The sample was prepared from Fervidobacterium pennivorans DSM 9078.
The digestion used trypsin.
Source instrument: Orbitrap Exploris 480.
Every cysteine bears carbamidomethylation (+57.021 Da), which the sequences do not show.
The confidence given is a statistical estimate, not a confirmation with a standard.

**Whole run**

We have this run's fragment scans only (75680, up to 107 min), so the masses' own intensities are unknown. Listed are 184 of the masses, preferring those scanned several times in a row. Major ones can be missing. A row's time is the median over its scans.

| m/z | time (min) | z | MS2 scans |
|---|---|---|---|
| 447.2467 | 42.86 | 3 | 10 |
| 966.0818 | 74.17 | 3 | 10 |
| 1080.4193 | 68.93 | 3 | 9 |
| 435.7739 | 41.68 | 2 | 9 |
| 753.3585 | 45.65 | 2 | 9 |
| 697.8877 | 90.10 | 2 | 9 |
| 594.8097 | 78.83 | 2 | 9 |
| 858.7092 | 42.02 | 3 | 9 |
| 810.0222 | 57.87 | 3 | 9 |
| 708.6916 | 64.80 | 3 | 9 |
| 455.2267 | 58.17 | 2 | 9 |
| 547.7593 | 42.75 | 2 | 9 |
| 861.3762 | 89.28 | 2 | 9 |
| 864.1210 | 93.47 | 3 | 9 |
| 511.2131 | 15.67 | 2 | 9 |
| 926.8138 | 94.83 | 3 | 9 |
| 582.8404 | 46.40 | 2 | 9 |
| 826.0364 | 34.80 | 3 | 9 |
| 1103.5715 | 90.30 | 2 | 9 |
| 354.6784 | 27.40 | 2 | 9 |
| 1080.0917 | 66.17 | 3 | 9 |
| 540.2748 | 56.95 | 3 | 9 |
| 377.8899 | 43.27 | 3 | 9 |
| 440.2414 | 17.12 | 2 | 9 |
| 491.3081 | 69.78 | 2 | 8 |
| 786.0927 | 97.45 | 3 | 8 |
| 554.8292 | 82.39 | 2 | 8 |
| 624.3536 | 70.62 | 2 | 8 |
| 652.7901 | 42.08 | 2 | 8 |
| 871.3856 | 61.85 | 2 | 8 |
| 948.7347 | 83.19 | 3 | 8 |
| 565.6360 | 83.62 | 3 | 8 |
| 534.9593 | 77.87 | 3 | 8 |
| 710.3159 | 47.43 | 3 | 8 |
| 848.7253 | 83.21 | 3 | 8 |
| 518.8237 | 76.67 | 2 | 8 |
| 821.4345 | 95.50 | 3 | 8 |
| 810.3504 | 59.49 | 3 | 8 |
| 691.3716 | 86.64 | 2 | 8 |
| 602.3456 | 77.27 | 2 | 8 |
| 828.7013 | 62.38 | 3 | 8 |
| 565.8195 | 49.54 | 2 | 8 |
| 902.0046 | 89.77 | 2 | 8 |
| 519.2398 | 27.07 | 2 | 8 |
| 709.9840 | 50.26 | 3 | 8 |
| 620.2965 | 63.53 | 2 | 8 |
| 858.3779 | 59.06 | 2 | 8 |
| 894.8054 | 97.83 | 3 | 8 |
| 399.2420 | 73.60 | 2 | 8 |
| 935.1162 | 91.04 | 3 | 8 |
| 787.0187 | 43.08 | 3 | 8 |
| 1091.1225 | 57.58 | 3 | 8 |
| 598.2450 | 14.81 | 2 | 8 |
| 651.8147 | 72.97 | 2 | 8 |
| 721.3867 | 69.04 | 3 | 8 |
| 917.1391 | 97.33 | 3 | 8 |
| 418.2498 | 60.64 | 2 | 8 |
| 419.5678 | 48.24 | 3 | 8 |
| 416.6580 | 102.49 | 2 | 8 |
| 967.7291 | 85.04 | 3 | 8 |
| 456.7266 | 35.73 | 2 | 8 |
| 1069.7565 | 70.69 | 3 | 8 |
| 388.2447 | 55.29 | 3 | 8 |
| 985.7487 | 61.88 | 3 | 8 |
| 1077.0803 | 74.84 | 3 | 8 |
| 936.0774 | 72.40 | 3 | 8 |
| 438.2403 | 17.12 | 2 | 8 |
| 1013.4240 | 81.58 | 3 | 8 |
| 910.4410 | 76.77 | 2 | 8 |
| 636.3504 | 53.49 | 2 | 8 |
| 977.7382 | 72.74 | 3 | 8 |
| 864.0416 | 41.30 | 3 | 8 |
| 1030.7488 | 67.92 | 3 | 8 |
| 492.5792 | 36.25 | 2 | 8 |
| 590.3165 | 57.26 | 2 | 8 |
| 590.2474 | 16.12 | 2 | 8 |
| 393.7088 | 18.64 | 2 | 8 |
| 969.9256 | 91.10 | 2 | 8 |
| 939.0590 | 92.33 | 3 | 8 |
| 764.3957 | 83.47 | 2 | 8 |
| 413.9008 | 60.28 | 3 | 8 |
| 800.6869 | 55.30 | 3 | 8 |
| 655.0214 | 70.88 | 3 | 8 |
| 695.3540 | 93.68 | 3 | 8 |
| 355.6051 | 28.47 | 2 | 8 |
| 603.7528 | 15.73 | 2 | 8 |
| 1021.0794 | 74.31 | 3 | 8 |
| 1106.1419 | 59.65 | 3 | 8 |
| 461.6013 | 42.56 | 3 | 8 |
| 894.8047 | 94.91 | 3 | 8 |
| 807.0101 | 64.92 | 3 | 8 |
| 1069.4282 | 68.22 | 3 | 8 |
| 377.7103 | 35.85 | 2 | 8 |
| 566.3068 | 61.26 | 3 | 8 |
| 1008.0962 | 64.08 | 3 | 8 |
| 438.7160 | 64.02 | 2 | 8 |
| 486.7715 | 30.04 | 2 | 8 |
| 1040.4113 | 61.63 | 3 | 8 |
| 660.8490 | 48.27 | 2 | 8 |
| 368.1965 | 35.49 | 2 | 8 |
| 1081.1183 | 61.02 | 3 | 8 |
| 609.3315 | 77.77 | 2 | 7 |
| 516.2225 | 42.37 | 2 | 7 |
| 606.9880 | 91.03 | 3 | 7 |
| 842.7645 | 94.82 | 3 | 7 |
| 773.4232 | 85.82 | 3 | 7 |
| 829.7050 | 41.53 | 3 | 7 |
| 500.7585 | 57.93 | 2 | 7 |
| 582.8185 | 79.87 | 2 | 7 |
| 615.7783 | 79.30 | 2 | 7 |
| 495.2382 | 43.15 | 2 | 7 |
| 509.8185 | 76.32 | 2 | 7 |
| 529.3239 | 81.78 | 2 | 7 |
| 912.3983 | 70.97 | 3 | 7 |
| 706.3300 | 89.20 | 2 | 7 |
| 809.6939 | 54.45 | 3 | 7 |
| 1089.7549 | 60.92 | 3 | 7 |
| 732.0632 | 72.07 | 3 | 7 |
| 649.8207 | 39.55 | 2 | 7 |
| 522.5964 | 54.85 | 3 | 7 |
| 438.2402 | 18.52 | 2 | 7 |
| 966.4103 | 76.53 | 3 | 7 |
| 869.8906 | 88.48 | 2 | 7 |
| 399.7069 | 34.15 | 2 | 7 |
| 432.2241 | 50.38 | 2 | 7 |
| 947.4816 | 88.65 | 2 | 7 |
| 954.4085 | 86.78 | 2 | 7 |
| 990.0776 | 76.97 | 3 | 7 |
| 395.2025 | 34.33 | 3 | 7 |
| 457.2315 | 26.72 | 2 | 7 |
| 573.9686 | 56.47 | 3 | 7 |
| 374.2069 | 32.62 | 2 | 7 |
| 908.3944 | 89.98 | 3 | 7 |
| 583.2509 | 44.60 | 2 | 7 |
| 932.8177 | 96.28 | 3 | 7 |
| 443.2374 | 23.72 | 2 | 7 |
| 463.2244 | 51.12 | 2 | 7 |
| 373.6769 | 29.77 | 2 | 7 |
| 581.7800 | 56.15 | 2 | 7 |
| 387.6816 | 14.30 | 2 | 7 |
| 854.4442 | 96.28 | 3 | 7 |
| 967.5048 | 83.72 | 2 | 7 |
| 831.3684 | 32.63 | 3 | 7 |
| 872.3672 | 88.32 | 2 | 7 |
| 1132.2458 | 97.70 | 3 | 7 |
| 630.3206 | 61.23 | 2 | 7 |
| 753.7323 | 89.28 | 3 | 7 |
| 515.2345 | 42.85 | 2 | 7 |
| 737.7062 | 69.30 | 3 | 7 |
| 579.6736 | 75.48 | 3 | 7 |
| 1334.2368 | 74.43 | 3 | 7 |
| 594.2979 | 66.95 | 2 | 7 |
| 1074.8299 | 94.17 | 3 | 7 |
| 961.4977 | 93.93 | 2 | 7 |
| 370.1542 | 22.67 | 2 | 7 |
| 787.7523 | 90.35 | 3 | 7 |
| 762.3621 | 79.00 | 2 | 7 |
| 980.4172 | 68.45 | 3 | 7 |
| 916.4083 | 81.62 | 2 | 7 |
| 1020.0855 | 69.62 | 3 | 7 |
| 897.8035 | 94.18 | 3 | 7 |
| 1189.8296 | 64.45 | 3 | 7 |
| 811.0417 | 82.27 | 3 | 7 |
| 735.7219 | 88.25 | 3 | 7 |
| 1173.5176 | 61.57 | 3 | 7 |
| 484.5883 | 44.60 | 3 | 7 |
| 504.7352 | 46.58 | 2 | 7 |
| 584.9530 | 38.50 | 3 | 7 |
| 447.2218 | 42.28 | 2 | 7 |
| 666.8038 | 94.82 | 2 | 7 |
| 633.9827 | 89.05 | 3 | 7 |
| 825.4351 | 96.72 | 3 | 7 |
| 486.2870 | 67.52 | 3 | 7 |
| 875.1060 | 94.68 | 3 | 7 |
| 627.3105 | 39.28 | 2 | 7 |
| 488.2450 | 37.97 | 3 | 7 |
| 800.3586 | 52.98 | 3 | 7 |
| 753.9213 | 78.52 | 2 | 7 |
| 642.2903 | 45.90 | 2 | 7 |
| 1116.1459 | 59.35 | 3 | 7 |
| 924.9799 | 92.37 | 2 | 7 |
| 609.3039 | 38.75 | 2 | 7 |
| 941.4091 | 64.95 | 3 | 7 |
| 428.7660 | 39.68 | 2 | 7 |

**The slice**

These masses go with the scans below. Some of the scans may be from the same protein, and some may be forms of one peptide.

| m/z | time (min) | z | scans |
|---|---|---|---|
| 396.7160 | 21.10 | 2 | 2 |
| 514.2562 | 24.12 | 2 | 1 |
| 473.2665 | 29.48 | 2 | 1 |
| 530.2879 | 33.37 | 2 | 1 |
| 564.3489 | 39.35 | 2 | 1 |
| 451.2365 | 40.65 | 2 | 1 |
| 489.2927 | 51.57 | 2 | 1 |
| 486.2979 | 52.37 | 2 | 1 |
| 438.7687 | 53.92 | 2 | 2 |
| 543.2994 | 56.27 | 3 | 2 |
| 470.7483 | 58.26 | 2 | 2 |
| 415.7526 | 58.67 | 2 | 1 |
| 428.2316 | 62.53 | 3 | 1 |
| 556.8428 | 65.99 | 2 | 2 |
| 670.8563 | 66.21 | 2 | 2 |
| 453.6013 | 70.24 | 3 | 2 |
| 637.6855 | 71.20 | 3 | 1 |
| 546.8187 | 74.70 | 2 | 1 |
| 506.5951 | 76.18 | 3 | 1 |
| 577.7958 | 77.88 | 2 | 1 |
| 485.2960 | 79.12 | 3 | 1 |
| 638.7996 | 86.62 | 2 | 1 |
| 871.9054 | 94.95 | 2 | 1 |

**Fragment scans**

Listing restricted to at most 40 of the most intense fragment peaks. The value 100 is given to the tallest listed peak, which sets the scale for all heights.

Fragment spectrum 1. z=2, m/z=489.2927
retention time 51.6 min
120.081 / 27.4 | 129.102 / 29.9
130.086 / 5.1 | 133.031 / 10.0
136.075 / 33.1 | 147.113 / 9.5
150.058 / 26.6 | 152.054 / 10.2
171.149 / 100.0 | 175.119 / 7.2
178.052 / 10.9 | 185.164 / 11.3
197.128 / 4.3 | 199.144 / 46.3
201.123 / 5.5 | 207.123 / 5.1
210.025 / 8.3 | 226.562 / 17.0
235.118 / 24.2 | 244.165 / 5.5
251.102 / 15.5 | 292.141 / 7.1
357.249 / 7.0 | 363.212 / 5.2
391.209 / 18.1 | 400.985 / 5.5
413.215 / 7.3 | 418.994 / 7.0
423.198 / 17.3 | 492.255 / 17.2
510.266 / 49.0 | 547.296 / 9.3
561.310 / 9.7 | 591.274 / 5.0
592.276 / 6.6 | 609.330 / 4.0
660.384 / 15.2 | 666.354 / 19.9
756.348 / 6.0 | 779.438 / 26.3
Suggested sequence: VVIGVPHGVT
Confidence in the match: almost certain, 99%
Labelled peaks: 171.15 a2 | 197.13 internal-VP | 199.14 b2 | 201.12 y2-H2O | 207.12 internal-PH-CO | 235.12 internal-PH | 292.14 internal-PHG | 391.21 internal-GVPH | 413.22 y4 | 492.26 y5-H2O | 510.27 y5 | 609.33 y6 | 666.35 y7 | 779.44 y8

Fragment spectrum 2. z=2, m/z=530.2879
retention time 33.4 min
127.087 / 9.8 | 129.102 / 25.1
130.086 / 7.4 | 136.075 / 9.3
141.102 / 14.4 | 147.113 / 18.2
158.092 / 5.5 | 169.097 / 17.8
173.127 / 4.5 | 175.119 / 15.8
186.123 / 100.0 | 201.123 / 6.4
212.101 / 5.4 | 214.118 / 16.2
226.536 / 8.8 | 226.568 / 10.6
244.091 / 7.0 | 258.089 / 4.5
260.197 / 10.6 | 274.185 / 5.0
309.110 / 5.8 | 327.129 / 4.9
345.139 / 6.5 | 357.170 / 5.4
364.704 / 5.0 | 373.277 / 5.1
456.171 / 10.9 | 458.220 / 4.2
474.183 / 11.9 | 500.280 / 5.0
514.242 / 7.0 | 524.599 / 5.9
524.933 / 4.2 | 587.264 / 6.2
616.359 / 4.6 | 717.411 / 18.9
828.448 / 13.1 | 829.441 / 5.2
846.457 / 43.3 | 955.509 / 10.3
Suggested sequence: NVETNEIIK
Confidence in the match: almost certain, 99%
Labelled peaks: 129.10 y1-H2O | 130.09 y1-NH3 | 147.11 y1 | 186.12 a2 | 214.12 b2 | 244.09 internal-NE | 260.20 y2 | 327.13 internal-ETN-H2O | 345.14 internal-ETN | 373.28 y3 | 458.22 internal-TNEI | 474.18 internal-ETNE | 616.36 y5 | 717.41 y6 | 828.45 y7-H2O | 846.46 y7

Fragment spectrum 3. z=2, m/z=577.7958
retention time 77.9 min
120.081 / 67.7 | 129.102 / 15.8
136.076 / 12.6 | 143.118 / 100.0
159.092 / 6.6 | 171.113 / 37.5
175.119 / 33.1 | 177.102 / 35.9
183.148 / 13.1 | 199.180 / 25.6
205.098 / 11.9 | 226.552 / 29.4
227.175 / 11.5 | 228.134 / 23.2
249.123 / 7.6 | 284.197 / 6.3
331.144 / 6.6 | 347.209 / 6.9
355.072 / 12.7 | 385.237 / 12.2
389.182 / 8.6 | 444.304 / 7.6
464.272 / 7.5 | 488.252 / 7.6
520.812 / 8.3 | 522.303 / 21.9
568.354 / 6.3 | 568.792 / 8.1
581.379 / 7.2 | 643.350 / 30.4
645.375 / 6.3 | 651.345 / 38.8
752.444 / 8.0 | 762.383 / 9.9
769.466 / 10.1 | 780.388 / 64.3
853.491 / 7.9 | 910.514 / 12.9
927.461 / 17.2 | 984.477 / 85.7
Suggested sequence: GLGFEESFLR
Confidence in the match: almost certain, 99%
Labelled peaks: 120.08 imm F | 143.12 a2 | 171.11 b2 | 175.12 y1 | 177.10 internal-GF-CO | 205.10 internal-GF | 228.13 b3 | 522.30 y4 | 568.79 precursor-H2O++ | 651.35 y5 | 762.38 y6-H2O | 780.39 y6 | 927.46 y7 | 984.48 y8

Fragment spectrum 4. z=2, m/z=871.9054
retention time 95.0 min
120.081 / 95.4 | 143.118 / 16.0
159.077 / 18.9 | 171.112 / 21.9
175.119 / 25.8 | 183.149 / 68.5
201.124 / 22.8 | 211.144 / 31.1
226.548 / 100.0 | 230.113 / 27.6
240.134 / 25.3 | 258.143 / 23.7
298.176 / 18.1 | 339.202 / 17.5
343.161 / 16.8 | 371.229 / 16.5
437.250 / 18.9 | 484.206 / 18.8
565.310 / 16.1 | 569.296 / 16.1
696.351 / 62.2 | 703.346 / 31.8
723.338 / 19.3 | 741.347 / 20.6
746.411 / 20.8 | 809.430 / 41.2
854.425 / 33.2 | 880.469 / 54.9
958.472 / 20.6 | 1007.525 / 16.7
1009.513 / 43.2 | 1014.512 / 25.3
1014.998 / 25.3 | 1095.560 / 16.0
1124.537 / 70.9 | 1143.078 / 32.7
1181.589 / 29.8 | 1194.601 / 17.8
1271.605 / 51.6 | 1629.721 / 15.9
Suggested sequence: IGGDEFDEAIMQYVR
Confidence in the match: almost certain, 99%
Labelled peaks: 120.08 imm F | 143.12 a2 | 171.11 b2 | 175.12 y1 | 343.16 b4 | 437.25 y3 | 565.31 y4 | 696.35 y5 | 809.43 y6 | 880.47 y7 | 1009.51 y8 | 1124.54 y9 | 1271.61 y10 | 1629.72 y14

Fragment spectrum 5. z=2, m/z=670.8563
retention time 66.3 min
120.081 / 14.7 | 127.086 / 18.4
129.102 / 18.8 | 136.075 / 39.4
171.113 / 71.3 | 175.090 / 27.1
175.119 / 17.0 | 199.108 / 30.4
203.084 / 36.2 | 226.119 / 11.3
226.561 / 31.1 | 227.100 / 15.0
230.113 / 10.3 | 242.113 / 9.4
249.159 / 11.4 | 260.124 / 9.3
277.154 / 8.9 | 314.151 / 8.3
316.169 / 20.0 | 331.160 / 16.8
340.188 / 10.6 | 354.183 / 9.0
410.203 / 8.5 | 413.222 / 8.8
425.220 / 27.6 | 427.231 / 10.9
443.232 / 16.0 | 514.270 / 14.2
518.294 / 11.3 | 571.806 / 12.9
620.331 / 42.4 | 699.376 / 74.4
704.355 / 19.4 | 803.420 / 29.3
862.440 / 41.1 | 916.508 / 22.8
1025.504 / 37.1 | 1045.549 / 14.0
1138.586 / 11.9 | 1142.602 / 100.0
Suggested sequence: TPPELVADITER
Confidence in the match: almost certain, 99%
Labelled peaks: 171.11 a2 | 175.12 y1 | 199.11 b2 | 227.10 internal-PE | 340.19 internal-PEL | 514.27 y9-H2O++ | 518.29 y4 | 571.81 y10++ | 620.33 y11++ | 704.36 y6 | 803.42 y7 | 916.51 y8 | 1045.55 y9 | 1142.60 y10
Likely co-fragmented peptide: AMLYYPQELGR [z=2] - 203.08 b2 | 316.17 b3 | 699.38 y6 | 862.44 y7 | 1025.50 y8 | 1138.59 y9

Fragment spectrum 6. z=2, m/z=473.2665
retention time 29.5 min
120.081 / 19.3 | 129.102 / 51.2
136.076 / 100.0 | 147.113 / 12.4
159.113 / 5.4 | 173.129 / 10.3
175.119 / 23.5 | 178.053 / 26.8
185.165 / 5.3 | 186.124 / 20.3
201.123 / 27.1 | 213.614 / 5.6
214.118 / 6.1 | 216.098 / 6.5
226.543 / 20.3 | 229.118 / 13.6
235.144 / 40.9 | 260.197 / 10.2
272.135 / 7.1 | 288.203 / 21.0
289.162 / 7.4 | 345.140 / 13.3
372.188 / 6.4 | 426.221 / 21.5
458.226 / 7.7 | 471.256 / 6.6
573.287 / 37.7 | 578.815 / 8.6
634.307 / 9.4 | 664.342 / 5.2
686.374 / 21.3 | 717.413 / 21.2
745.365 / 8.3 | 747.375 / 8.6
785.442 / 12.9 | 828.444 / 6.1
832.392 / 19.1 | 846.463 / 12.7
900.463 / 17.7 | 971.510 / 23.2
Relative to scan 2, this peptide measures about 114.04 Da lighter. Recurring here: that scan's y1, y2, y6 and y7.
Suggested sequence: VETNEIIK
Confidence in the match: more likely than not, 75%
Not ruled out: something unlisted, less likely, 25%
Labelled peaks: 129.10 y1-H2O | 147.11 y1 | 201.12 a2 | 229.12 b2 | 260.20 y2 | 717.41 y6 | 828.44 y7-H2O | 846.46 y7

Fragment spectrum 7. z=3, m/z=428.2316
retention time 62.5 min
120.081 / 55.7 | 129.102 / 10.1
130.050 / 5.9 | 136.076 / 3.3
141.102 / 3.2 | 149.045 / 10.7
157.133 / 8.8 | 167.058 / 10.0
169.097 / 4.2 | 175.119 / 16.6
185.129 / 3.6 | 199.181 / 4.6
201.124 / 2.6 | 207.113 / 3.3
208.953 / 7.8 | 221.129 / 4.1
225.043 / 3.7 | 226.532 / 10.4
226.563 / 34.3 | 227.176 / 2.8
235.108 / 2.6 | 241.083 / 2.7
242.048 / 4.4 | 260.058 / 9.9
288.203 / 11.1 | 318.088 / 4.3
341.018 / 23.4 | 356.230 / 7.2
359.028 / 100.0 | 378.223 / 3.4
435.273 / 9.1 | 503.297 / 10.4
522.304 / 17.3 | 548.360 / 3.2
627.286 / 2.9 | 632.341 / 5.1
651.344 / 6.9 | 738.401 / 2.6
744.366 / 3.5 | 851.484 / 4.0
Compared with scan 3, this peptide measures about 128.10 Da heavier. Recurring here: scan 3's y1, y4 and y5. Moved by the same mass: that scan's b3 to 356.23 (b4 here).
Suggested sequence: KGLGFEESFLR
Confidence in the match: almost certain, 99%
Labelled peaks: 120.08 imm F | 141.10 b3-H2O++ | 169.10 b2-NH3 | 175.12 y1 | 288.20 y2 | 356.23 b4 | 435.27 y3 | 503.30 b5 | 522.30 y4 | 632.34 b6 | 651.34 y5

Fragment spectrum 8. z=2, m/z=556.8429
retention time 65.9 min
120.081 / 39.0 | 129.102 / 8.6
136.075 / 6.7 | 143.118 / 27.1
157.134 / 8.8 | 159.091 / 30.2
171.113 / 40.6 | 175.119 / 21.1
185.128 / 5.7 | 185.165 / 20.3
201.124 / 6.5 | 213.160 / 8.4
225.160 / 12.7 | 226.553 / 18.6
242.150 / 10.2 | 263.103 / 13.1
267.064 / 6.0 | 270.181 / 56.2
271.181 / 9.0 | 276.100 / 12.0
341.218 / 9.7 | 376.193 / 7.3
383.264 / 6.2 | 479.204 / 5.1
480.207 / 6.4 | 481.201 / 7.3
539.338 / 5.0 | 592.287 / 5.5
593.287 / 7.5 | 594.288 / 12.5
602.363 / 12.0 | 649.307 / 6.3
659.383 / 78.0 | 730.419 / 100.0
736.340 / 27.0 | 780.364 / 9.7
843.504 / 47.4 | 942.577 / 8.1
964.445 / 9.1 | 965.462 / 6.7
Suggested sequence: GIVIAGGGSLLR
Confidence in the match: almost certain, 99%
Labelled peaks: 143.12 a2 | 157.13 internal-IA-CO | 171.11 b2 | 175.12 y1 | 185.13 internal-IA | 185.17 internal-IV-CO | 201.12 internal-SL | 213.16 internal-IV | 242.15 internal-IAG | 270.18 b3 | 341.22 internal-VIAG | 383.26 b4 | 602.36 y6 | 659.38 y7 | 730.42 y8 | 843.50 y9 | 942.58 y10

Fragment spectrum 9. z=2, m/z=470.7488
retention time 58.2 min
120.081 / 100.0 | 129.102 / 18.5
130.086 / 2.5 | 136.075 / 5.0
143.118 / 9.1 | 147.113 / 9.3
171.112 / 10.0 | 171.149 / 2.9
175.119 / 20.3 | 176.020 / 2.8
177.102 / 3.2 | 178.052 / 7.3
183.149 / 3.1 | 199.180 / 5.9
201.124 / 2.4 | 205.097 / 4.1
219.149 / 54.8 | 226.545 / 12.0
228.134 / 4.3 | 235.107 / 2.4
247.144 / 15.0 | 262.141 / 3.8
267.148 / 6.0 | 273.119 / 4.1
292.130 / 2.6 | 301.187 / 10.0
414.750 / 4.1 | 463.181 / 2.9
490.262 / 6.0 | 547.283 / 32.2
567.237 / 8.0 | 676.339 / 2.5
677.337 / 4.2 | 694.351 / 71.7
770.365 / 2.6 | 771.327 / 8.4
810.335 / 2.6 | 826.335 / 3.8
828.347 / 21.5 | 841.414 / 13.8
Suggested sequence: VFFGSIDR
Confidence in the match: almost certain, 99%
Labelled peaks: 120.08 imm F | 175.12 y1 | 177.10 internal-FG-CO | 201.12 internal-SI | 205.10 internal-FG | 219.15 a2 | 247.14 b2 | 273.12 y2-NH3 | 292.13 internal-FGS | 490.26 y4 | 547.28 y5 | 676.34 y6-H2O | 694.35 y6 | 841.41 y7

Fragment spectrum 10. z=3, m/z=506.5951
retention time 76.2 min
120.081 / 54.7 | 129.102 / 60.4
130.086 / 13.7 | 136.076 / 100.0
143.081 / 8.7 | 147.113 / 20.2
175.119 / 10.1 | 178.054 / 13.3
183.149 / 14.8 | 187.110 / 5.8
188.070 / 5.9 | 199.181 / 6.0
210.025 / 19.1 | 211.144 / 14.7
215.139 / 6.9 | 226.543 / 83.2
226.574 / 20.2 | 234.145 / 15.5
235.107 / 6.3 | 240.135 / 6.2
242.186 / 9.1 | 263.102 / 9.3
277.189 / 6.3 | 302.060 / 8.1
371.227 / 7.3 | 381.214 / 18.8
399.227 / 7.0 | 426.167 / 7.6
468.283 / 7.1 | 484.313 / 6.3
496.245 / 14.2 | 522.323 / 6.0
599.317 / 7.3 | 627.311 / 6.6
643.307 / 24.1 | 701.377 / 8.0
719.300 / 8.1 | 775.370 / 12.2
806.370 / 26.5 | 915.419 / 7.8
Suggested sequence: LKELPMYFDFSK
Confidence in the match: almost certain, 99%
Labelled peaks: 120.08 imm F | 129.10 y1-H2O | 130.09 y1-NH3 | 136.08 imm Y | 147.11 y1 | 183.15 internal-LP-CO | 211.14 internal-LP | 234.15 y2 | 235.11 internal-FS | 242.19 b2 | 263.10 internal-FD | 371.23 b3 | 381.21 y3 | 426.17 internal-YFD | 468.28 internal-KELP | 484.31 b4 | 643.31 y5 | 806.37 y6

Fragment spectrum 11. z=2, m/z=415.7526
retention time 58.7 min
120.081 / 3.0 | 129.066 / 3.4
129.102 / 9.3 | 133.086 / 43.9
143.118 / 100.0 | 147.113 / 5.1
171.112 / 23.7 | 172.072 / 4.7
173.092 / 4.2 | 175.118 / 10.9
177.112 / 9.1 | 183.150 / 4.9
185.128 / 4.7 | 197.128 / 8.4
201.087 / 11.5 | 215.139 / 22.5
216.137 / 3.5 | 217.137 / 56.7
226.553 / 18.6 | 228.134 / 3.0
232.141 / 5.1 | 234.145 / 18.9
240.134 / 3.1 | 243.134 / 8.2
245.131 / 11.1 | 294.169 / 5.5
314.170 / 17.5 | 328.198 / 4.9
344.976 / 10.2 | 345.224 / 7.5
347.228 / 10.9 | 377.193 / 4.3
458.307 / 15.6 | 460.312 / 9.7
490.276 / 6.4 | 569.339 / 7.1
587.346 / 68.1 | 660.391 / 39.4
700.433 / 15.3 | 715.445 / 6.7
Suggested sequence: GIAELLSK
Confidence in the match: almost certain, 98%
Labelled peaks: 129.10 y1-H2O | 143.12 a2 | 147.11 y1 | 171.11 b2 | 216.14 y2-H2O | 234.15 y2 | 314.17 internal-IAE | 347.23 y3 | 460.31 y4 | 660.39 y6
Likely co-fragmented peptide: MIEILGR [z=2] - 175.12 y1 | 232.14 y2 | 245.13 b2 | 345.22 y3 | 458.31 y4 | 587.35 y5 | 700.43 y6

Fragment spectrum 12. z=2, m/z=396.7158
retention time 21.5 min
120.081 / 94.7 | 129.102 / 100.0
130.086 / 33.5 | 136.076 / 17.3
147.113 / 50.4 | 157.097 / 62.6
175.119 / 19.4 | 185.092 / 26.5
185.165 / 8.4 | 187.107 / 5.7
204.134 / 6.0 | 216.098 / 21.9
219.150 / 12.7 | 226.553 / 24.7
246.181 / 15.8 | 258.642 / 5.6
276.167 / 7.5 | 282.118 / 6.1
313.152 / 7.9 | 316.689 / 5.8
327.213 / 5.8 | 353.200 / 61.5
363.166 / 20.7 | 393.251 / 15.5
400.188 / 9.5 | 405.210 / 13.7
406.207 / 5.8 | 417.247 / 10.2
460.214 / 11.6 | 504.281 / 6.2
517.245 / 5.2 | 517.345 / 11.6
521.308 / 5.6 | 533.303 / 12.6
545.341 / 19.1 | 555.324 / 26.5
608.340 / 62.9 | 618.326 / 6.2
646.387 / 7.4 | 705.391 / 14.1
Suggested sequence: SPSQFVK
Confidence in the match: almost certain, 99%
Labelled peaks: 120.08 imm F | 129.10 y1-H2O | 130.09 y1-NH3 | 147.11 y1 | 157.10 a2 | 185.09 b2 | 216.10 internal-SQ | 246.18 y2 | 313.15 internal-PSQ | 353.20 y6++ | 363.17 internal-SQF | 393.25 y3 | 504.28 y4-NH3 | 521.31 y4 | 608.34 y5 | 705.39 y6

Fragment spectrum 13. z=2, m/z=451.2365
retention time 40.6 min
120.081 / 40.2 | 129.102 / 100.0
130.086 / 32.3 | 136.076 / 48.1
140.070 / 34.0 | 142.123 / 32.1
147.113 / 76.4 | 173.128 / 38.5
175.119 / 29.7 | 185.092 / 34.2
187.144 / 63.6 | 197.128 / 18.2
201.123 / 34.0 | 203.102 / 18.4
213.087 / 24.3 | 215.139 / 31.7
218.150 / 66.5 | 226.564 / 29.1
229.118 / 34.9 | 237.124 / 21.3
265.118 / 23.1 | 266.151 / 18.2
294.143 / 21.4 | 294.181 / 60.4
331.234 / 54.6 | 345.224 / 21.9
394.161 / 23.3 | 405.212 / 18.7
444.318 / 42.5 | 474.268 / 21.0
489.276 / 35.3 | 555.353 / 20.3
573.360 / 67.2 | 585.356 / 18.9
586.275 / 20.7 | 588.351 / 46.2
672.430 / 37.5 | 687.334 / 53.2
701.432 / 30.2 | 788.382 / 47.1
Suggested sequence: LTTYEFK
Confidence in the match: highly likely, 95%
Labelled peaks: 120.08 imm F | 129.10 y1-H2O | 130.09 y1-NH3 | 136.08 imm Y | 147.11 y1 | 187.14 a2 | 197.13 b2-H2O | 215.14 b2 | 294.18 y2 | 394.16 internal-TYE | 405.21 y3-H2O | 687.33 y5 | 788.38 y6

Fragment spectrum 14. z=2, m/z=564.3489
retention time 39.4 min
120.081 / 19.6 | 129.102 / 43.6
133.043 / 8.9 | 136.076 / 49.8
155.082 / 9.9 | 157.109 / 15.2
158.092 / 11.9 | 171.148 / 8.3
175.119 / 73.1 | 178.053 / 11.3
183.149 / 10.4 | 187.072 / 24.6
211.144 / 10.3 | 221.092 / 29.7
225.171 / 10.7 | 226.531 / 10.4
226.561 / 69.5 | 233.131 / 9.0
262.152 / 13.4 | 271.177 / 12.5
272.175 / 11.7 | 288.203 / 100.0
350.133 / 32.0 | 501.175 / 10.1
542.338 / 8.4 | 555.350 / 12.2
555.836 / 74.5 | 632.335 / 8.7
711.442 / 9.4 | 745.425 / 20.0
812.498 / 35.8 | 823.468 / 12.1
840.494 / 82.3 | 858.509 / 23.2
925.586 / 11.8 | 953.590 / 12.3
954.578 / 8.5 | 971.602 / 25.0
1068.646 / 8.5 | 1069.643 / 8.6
Suggested sequence: RLILTGGEIR
Confidence in the match: almost certain, 99%
Labelled peaks: 157.11 y1-H2O | 158.09 y1-NH3 | 175.12 y1 | 187.07 internal-GE | 271.18 y2-NH3 | 288.20 y2 | 555.35 precursor-H2O++ | 555.84 precursor-NH3++ | 632.34 y6 | 711.44 b7 | 745.43 y7 | 812.50 a8 | 823.47 b8-NH3 | 840.49 b8 | 858.51 y8 | 925.59 a9 | 953.59 b9 | 954.58 y9-NH3 | 971.60 y9

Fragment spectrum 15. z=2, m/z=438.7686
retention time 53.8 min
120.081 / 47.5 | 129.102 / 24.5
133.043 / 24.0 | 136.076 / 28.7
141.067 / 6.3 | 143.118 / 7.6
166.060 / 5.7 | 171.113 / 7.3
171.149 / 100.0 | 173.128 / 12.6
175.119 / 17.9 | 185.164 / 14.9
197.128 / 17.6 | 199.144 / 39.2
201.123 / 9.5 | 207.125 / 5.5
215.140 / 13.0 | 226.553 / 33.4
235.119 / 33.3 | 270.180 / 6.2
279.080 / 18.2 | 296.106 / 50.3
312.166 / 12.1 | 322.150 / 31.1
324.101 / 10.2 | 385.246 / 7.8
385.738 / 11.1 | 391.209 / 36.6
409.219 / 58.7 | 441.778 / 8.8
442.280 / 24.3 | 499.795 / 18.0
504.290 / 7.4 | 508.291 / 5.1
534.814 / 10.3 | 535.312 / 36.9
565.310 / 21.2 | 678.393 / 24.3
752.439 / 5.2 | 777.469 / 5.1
Relative to scan 1, this peptide measures about 101.05 Da lighter. Recurring here: that scan's b2. Moved by the same mass: that scan's y4 to 312.17 (y3 here), y5 to 409.22 (y4 here), y6 to 508.29 (y5 here), y7 to 565.31 (y6 here), y8 to 678.39 (y7 here).
Suggested sequence: VVIGVPHGV
Confidence in the match: almost certain, 99%
Labelled peaks: 171.15 a2 | 199.14 b2 | 270.18 internal-VIG | 312.17 y3 | 391.21 y4-H2O | 409.22 y4 | 508.29 y5 | 565.31 y6 | 678.39 y7 | 777.47 y8

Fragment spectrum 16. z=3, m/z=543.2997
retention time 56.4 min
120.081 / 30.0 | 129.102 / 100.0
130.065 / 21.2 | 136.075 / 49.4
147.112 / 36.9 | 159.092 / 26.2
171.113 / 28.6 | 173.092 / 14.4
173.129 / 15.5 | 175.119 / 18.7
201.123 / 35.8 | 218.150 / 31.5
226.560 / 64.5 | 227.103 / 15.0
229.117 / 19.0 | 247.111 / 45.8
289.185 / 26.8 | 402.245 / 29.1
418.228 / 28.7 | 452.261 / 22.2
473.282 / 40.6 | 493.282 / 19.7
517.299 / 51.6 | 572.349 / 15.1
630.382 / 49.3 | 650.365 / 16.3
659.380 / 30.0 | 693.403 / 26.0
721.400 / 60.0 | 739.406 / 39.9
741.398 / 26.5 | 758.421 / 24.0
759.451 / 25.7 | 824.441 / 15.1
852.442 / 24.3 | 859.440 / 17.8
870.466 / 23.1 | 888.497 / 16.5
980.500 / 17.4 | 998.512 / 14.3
Suggested sequence: EAIRPTAMQIVEAAK
Confidence in the match: almost certain, 99%
Labelled peaks: 129.10 y1-H2O | 147.11 y1 | 173.09 a2 | 201.12 y2-NH3 | 218.15 y2 | 229.12 internal-VE | 289.19 y3 | 418.23 y4 | 452.26 b4-H2O | 517.30 y5 | 630.38 y6 | 650.37 b6-H2O | 721.40 b7-H2O | 739.41 b7 | 741.40 b14++ | 852.44 b8-H2O | 870.47 b8 | 980.50 b9-H2O | 998.51 b9
Likely co-fragmented peptide: KIPEGCTWSVAGIGR [z=3] - 175.12 y1 | 402.25 y4 | 473.28 y5 | 572.35 y6 | 659.38 y7

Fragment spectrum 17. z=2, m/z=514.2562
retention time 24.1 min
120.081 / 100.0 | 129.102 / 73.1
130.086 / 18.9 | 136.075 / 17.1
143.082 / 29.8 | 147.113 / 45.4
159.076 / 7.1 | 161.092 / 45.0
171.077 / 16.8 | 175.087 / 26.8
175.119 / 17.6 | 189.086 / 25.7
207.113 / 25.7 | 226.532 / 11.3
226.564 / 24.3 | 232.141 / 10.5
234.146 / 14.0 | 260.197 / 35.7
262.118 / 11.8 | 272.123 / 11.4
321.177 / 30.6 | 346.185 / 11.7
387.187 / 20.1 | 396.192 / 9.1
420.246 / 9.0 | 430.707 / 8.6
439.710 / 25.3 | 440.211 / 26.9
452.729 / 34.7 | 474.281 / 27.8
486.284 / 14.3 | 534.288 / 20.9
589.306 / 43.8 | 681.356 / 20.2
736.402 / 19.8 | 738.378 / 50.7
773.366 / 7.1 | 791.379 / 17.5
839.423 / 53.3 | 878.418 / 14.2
Suggested sequence: STTGFNVSSK
Confidence in the match: almost certain, 99%
Labelled peaks: 120.08 imm F | 129.10 y1-H2O | 130.09 y1-NH3 | 147.11 y1 | 159.08 internal-TG | 161.09 a2 | 171.08 b2-H2O | 189.09 b2 | 234.15 y2 | 262.12 internal-FN | 272.12 b3-H2O | 321.18 y3 | 420.25 y4 | 534.29 y5 | 681.36 y6 | 738.38 y7 | 839.42 y8

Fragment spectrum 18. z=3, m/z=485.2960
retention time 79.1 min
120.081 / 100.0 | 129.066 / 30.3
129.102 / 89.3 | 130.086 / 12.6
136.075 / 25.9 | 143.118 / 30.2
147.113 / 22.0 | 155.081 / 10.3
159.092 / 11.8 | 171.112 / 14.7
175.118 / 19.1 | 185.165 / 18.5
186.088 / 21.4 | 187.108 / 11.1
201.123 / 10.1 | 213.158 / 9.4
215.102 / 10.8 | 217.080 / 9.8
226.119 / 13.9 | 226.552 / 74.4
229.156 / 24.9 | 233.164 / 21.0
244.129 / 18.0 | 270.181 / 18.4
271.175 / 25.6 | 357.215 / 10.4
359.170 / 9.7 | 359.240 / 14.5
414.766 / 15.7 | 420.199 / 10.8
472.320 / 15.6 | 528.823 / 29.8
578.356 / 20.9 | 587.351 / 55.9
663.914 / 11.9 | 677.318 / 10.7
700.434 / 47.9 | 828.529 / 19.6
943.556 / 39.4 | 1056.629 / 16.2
Suggested sequence: GAGLVLDKIDILAR
Confidence in the match: almost certain, 99%
Labelled peaks: 129.07 b2 | 175.12 y1 | 186.09 b3 | 270.18 internal-GLV | 357.22 internal-LDK | 359.24 y3 | 414.77 y7++ | 472.32 y4 | 528.82 y9++ | 578.36 y10++ | 587.35 y5 | 700.43 y6 | 828.53 y7 | 943.56 y8 | 1056.63 y9

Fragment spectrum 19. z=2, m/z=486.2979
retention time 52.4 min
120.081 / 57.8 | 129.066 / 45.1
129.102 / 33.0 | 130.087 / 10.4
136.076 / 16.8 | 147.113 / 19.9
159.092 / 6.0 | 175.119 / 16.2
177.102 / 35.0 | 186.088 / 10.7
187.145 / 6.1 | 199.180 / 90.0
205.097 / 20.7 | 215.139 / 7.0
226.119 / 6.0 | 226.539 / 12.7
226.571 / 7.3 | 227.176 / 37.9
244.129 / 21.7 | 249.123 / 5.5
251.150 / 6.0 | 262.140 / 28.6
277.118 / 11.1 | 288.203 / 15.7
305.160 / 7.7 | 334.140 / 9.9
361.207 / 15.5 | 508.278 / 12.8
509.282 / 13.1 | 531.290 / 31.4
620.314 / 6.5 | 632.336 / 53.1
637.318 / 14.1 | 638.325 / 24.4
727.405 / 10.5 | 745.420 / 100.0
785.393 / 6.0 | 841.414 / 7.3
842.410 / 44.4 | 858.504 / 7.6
Relative to scan 14, the neutral mass is about 156.10 Da lighter. Recurring here: that scan's y1, y2, y6, y7 and y8.
Suggested sequence: LILTGGEIR
Confidence in the match: almost certain, 99%
Labelled peaks: 175.12 y1 | 187.15 internal-LT-CO | 199.18 a2 | 215.14 internal-LT | 227.18 b2 | 288.20 y2 | 531.29 y5 | 632.34 y6 | 727.41 y7-H2O | 745.42 y7 | 858.50 y8
Likely co-fragmented peptide: GAGFEFVDK [z=2] - 129.07 b2 | 147.11 y1 | 186.09 b3 | 262.14 y2 | 361.21 y3 | 508.28 y4 | 637.32 y5 | 841.41 y7

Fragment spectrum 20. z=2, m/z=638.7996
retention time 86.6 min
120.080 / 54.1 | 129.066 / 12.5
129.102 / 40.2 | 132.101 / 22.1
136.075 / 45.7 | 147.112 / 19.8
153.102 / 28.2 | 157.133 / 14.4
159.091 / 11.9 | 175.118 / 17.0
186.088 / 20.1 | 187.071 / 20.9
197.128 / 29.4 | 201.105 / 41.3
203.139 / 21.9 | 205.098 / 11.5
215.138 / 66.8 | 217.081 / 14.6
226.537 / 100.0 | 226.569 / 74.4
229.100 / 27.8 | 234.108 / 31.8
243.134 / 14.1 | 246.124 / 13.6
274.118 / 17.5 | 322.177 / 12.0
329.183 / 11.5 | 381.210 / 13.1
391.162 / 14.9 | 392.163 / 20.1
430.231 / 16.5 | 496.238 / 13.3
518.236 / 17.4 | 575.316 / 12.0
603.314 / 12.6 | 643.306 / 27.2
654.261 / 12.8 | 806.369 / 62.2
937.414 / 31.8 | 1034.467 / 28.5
Against scan 10, the neutral mass is about 241.18 Da lighter. Recurring here: scan 10's y1, y3, y5 and y6. Moved by the same mass: that scan's b4 to 243.13 (b2 here).
Suggested sequence: ELPMYFDFSK
Confidence in the match: almost certain, 99%
Labelled peaks: 120.08 imm F | 129.10 y1-H2O | 136.08 imm Y | 147.11 y1 | 215.14 a2 | 243.13 b2 | 322.18 b3-H2O | 381.21 y3 | 392.16 internal-PMY | 496.24 y4 | 643.31 y5 | 654.26 internal-PMYFD | 806.37 y6 | 937.41 y7 | 1034.47 y8

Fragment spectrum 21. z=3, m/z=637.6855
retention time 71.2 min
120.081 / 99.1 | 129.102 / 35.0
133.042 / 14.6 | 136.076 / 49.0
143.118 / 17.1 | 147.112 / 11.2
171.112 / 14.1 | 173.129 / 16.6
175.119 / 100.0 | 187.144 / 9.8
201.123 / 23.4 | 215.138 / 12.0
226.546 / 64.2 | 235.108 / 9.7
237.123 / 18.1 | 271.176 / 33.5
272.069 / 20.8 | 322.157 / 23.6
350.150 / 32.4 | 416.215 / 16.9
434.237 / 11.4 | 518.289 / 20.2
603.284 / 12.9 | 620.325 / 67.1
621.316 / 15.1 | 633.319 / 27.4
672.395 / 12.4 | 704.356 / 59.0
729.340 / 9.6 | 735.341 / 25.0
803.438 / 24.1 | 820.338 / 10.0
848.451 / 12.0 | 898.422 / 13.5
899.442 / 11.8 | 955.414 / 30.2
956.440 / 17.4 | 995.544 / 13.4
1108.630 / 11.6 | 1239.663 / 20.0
Against scan 5, the neutral mass is about 570.34 Da heavier. Recurring here: scan 5's y1, y4, y6, y7 and y11++.
Suggested sequence: VTLEKTPPELVADITER
Confidence in the match: almost certain, 99%
Labelled peaks: 173.13 a2 | 175.12 y1 | 201.12 b2 | 518.29 y4 | 620.33 y11++ | 633.32 y5 | 672.40 b6 | 704.36 y6 | 803.44 y7 | 995.54 b9 | 1108.63 b10 | 1239.66 y11

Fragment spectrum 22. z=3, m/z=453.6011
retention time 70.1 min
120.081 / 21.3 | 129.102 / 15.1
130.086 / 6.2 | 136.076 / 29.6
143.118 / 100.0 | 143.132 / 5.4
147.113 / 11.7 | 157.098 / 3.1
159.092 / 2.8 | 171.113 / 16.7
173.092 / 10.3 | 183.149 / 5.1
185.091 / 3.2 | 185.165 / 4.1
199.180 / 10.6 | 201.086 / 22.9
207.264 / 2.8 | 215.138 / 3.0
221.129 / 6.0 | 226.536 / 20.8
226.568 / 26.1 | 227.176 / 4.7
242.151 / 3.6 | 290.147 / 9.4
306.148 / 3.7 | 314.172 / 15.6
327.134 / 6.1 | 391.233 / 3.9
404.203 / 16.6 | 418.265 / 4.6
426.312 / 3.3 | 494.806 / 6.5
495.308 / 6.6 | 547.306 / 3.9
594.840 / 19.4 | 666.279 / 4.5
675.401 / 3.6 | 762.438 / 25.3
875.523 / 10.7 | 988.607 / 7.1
Relative to scan 11, the neutral mass is about 528.29 Da heavier. Shared peaks include that scan's b2 and y1. Shifted by that mass: that scan's y2 to 762.44 (y7 here), y3 to 875.52 (y8 here), y4 to 988.61 (y9 here).
Suggested sequence: GIAELLSKETGIK
Confidence in the match: almost certain, 99%
Labelled peaks: 129.10 y1-H2O | 130.09 y1-NH3 | 143.12 a2 | 147.11 y1 | 171.11 b2 | 173.09 internal-AE-CO | 199.18 internal-LL-CO | 201.09 internal-AE | 227.18 internal-LL | 242.15 b3 | 314.17 internal-IAE | 418.27 y4 | 494.81 y9++ | 495.31 y9++ isotope | 547.31 y5 | 594.84 y11++ | 675.40 y6 | 762.44 y7 | 875.52 y8 | 988.61 y9

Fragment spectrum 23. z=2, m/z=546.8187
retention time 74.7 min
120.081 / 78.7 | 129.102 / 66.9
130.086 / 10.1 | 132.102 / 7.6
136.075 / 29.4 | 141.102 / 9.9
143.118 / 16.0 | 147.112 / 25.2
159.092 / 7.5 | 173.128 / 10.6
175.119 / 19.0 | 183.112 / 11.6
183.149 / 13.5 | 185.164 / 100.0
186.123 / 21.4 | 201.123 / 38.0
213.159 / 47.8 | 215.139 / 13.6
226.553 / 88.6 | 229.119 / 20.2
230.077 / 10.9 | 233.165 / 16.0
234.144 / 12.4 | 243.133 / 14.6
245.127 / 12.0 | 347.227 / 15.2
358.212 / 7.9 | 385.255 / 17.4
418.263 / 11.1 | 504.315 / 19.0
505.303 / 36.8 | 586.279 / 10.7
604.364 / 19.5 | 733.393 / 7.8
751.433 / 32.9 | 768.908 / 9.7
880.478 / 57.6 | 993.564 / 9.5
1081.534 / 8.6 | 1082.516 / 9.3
Suggested sequence: VLEFVSALSK
Confidence in the match: almost certain, 99%
Labelled peaks: 120.08 imm F | 129.10 y1-H2O | 130.09 y1-NH3 | 147.11 y1 | 173.13 internal-LS-CO | 183.11 internal-LS-H2O | 185.16 a2 | 201.12 internal-LS | 213.16 b2 | 215.14 internal-LE-CO | 234.14 y2 | 243.13 internal-LE | 347.23 y3 | 418.26 y4 | 505.30 y5 | 604.36 y6 | 751.43 y7 | 880.48 y8 | 993.56 y9

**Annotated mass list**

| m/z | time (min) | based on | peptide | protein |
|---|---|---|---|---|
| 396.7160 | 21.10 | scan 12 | SPSQFVK | DUF3352 domain-containing protein (H9UAS2) |
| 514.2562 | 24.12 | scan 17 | STTGFNVSSK | DUF3352 domain-containing protein (H9UAS2) |
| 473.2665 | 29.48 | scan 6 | VETNEIIK (uncertain) | mreB, if the peptide is right |
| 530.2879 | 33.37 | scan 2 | NVETNEIIK | mreB |
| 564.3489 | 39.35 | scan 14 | RLILTGGEIR | mreB |
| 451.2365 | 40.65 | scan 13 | LTTYEFK | DUF3352 domain-containing protein (H9UAS2) |
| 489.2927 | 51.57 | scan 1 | VVIGVPHGVT | mreB |
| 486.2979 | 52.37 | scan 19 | LILTGGEIR | mreB |
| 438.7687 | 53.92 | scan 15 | VVIGVPHGV | mreB |
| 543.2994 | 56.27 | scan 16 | EAIRPTAMQIVEAAK | mreB |
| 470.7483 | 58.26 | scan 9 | VFFGSIDR | DUF3352 domain-containing protein (H9UAS2) |
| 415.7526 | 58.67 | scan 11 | GIAELLSK | mreB |
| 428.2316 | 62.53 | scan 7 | KGLGFEESFLR | DUF3352 domain-containing protein (H9UAS2) |
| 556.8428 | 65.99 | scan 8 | GIVIAGGGSLLR | mreB |
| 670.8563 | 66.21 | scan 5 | TPPELVADITER | mreB |
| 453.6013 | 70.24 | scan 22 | GIAELLSKETGIK | mreB |
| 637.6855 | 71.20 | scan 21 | VTLEKTPPELVADITER | mreB |
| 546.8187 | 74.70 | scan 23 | VLEFVSALSK | DUF3352 domain-containing protein (H9UAS2) |
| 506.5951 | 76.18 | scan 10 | LKELPMYFDFSK | DUF3352 domain-containing protein (H9UAS2) |
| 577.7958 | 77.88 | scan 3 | GLGFEESFLR | DUF3352 domain-containing protein (H9UAS2) |
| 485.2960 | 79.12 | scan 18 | GAGLVLDKIDILAR | mreB |
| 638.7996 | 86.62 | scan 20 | ELPMYFDFSK | DUF3352 domain-containing protein (H9UAS2) |
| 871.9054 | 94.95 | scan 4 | IGGDEFDEAIMQYVR | mreB |

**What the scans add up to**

- Scans 1, 2, 4, 5, 8, 11, 14, 15, 16, 18, 19, 21 and 22: 13 peptides of Cell shape-determining protein MreB (mreB, H9U9P1). These scans cover residues 36-44, 99-108, 178-192, 239-305 and 319-332 of its 337 residues. Scan 6 may belong here too.
- Scans 3, 7, 9, 10, 12, 13, 17, 20 and 23: 9 peptides of DUF3352 domain-containing protein (Ferpe_0476, H9UAS2). These scans cover residues 66-76, 141-147, 317-326, 390-397, 410-428 and 439-448 of its 467 residues.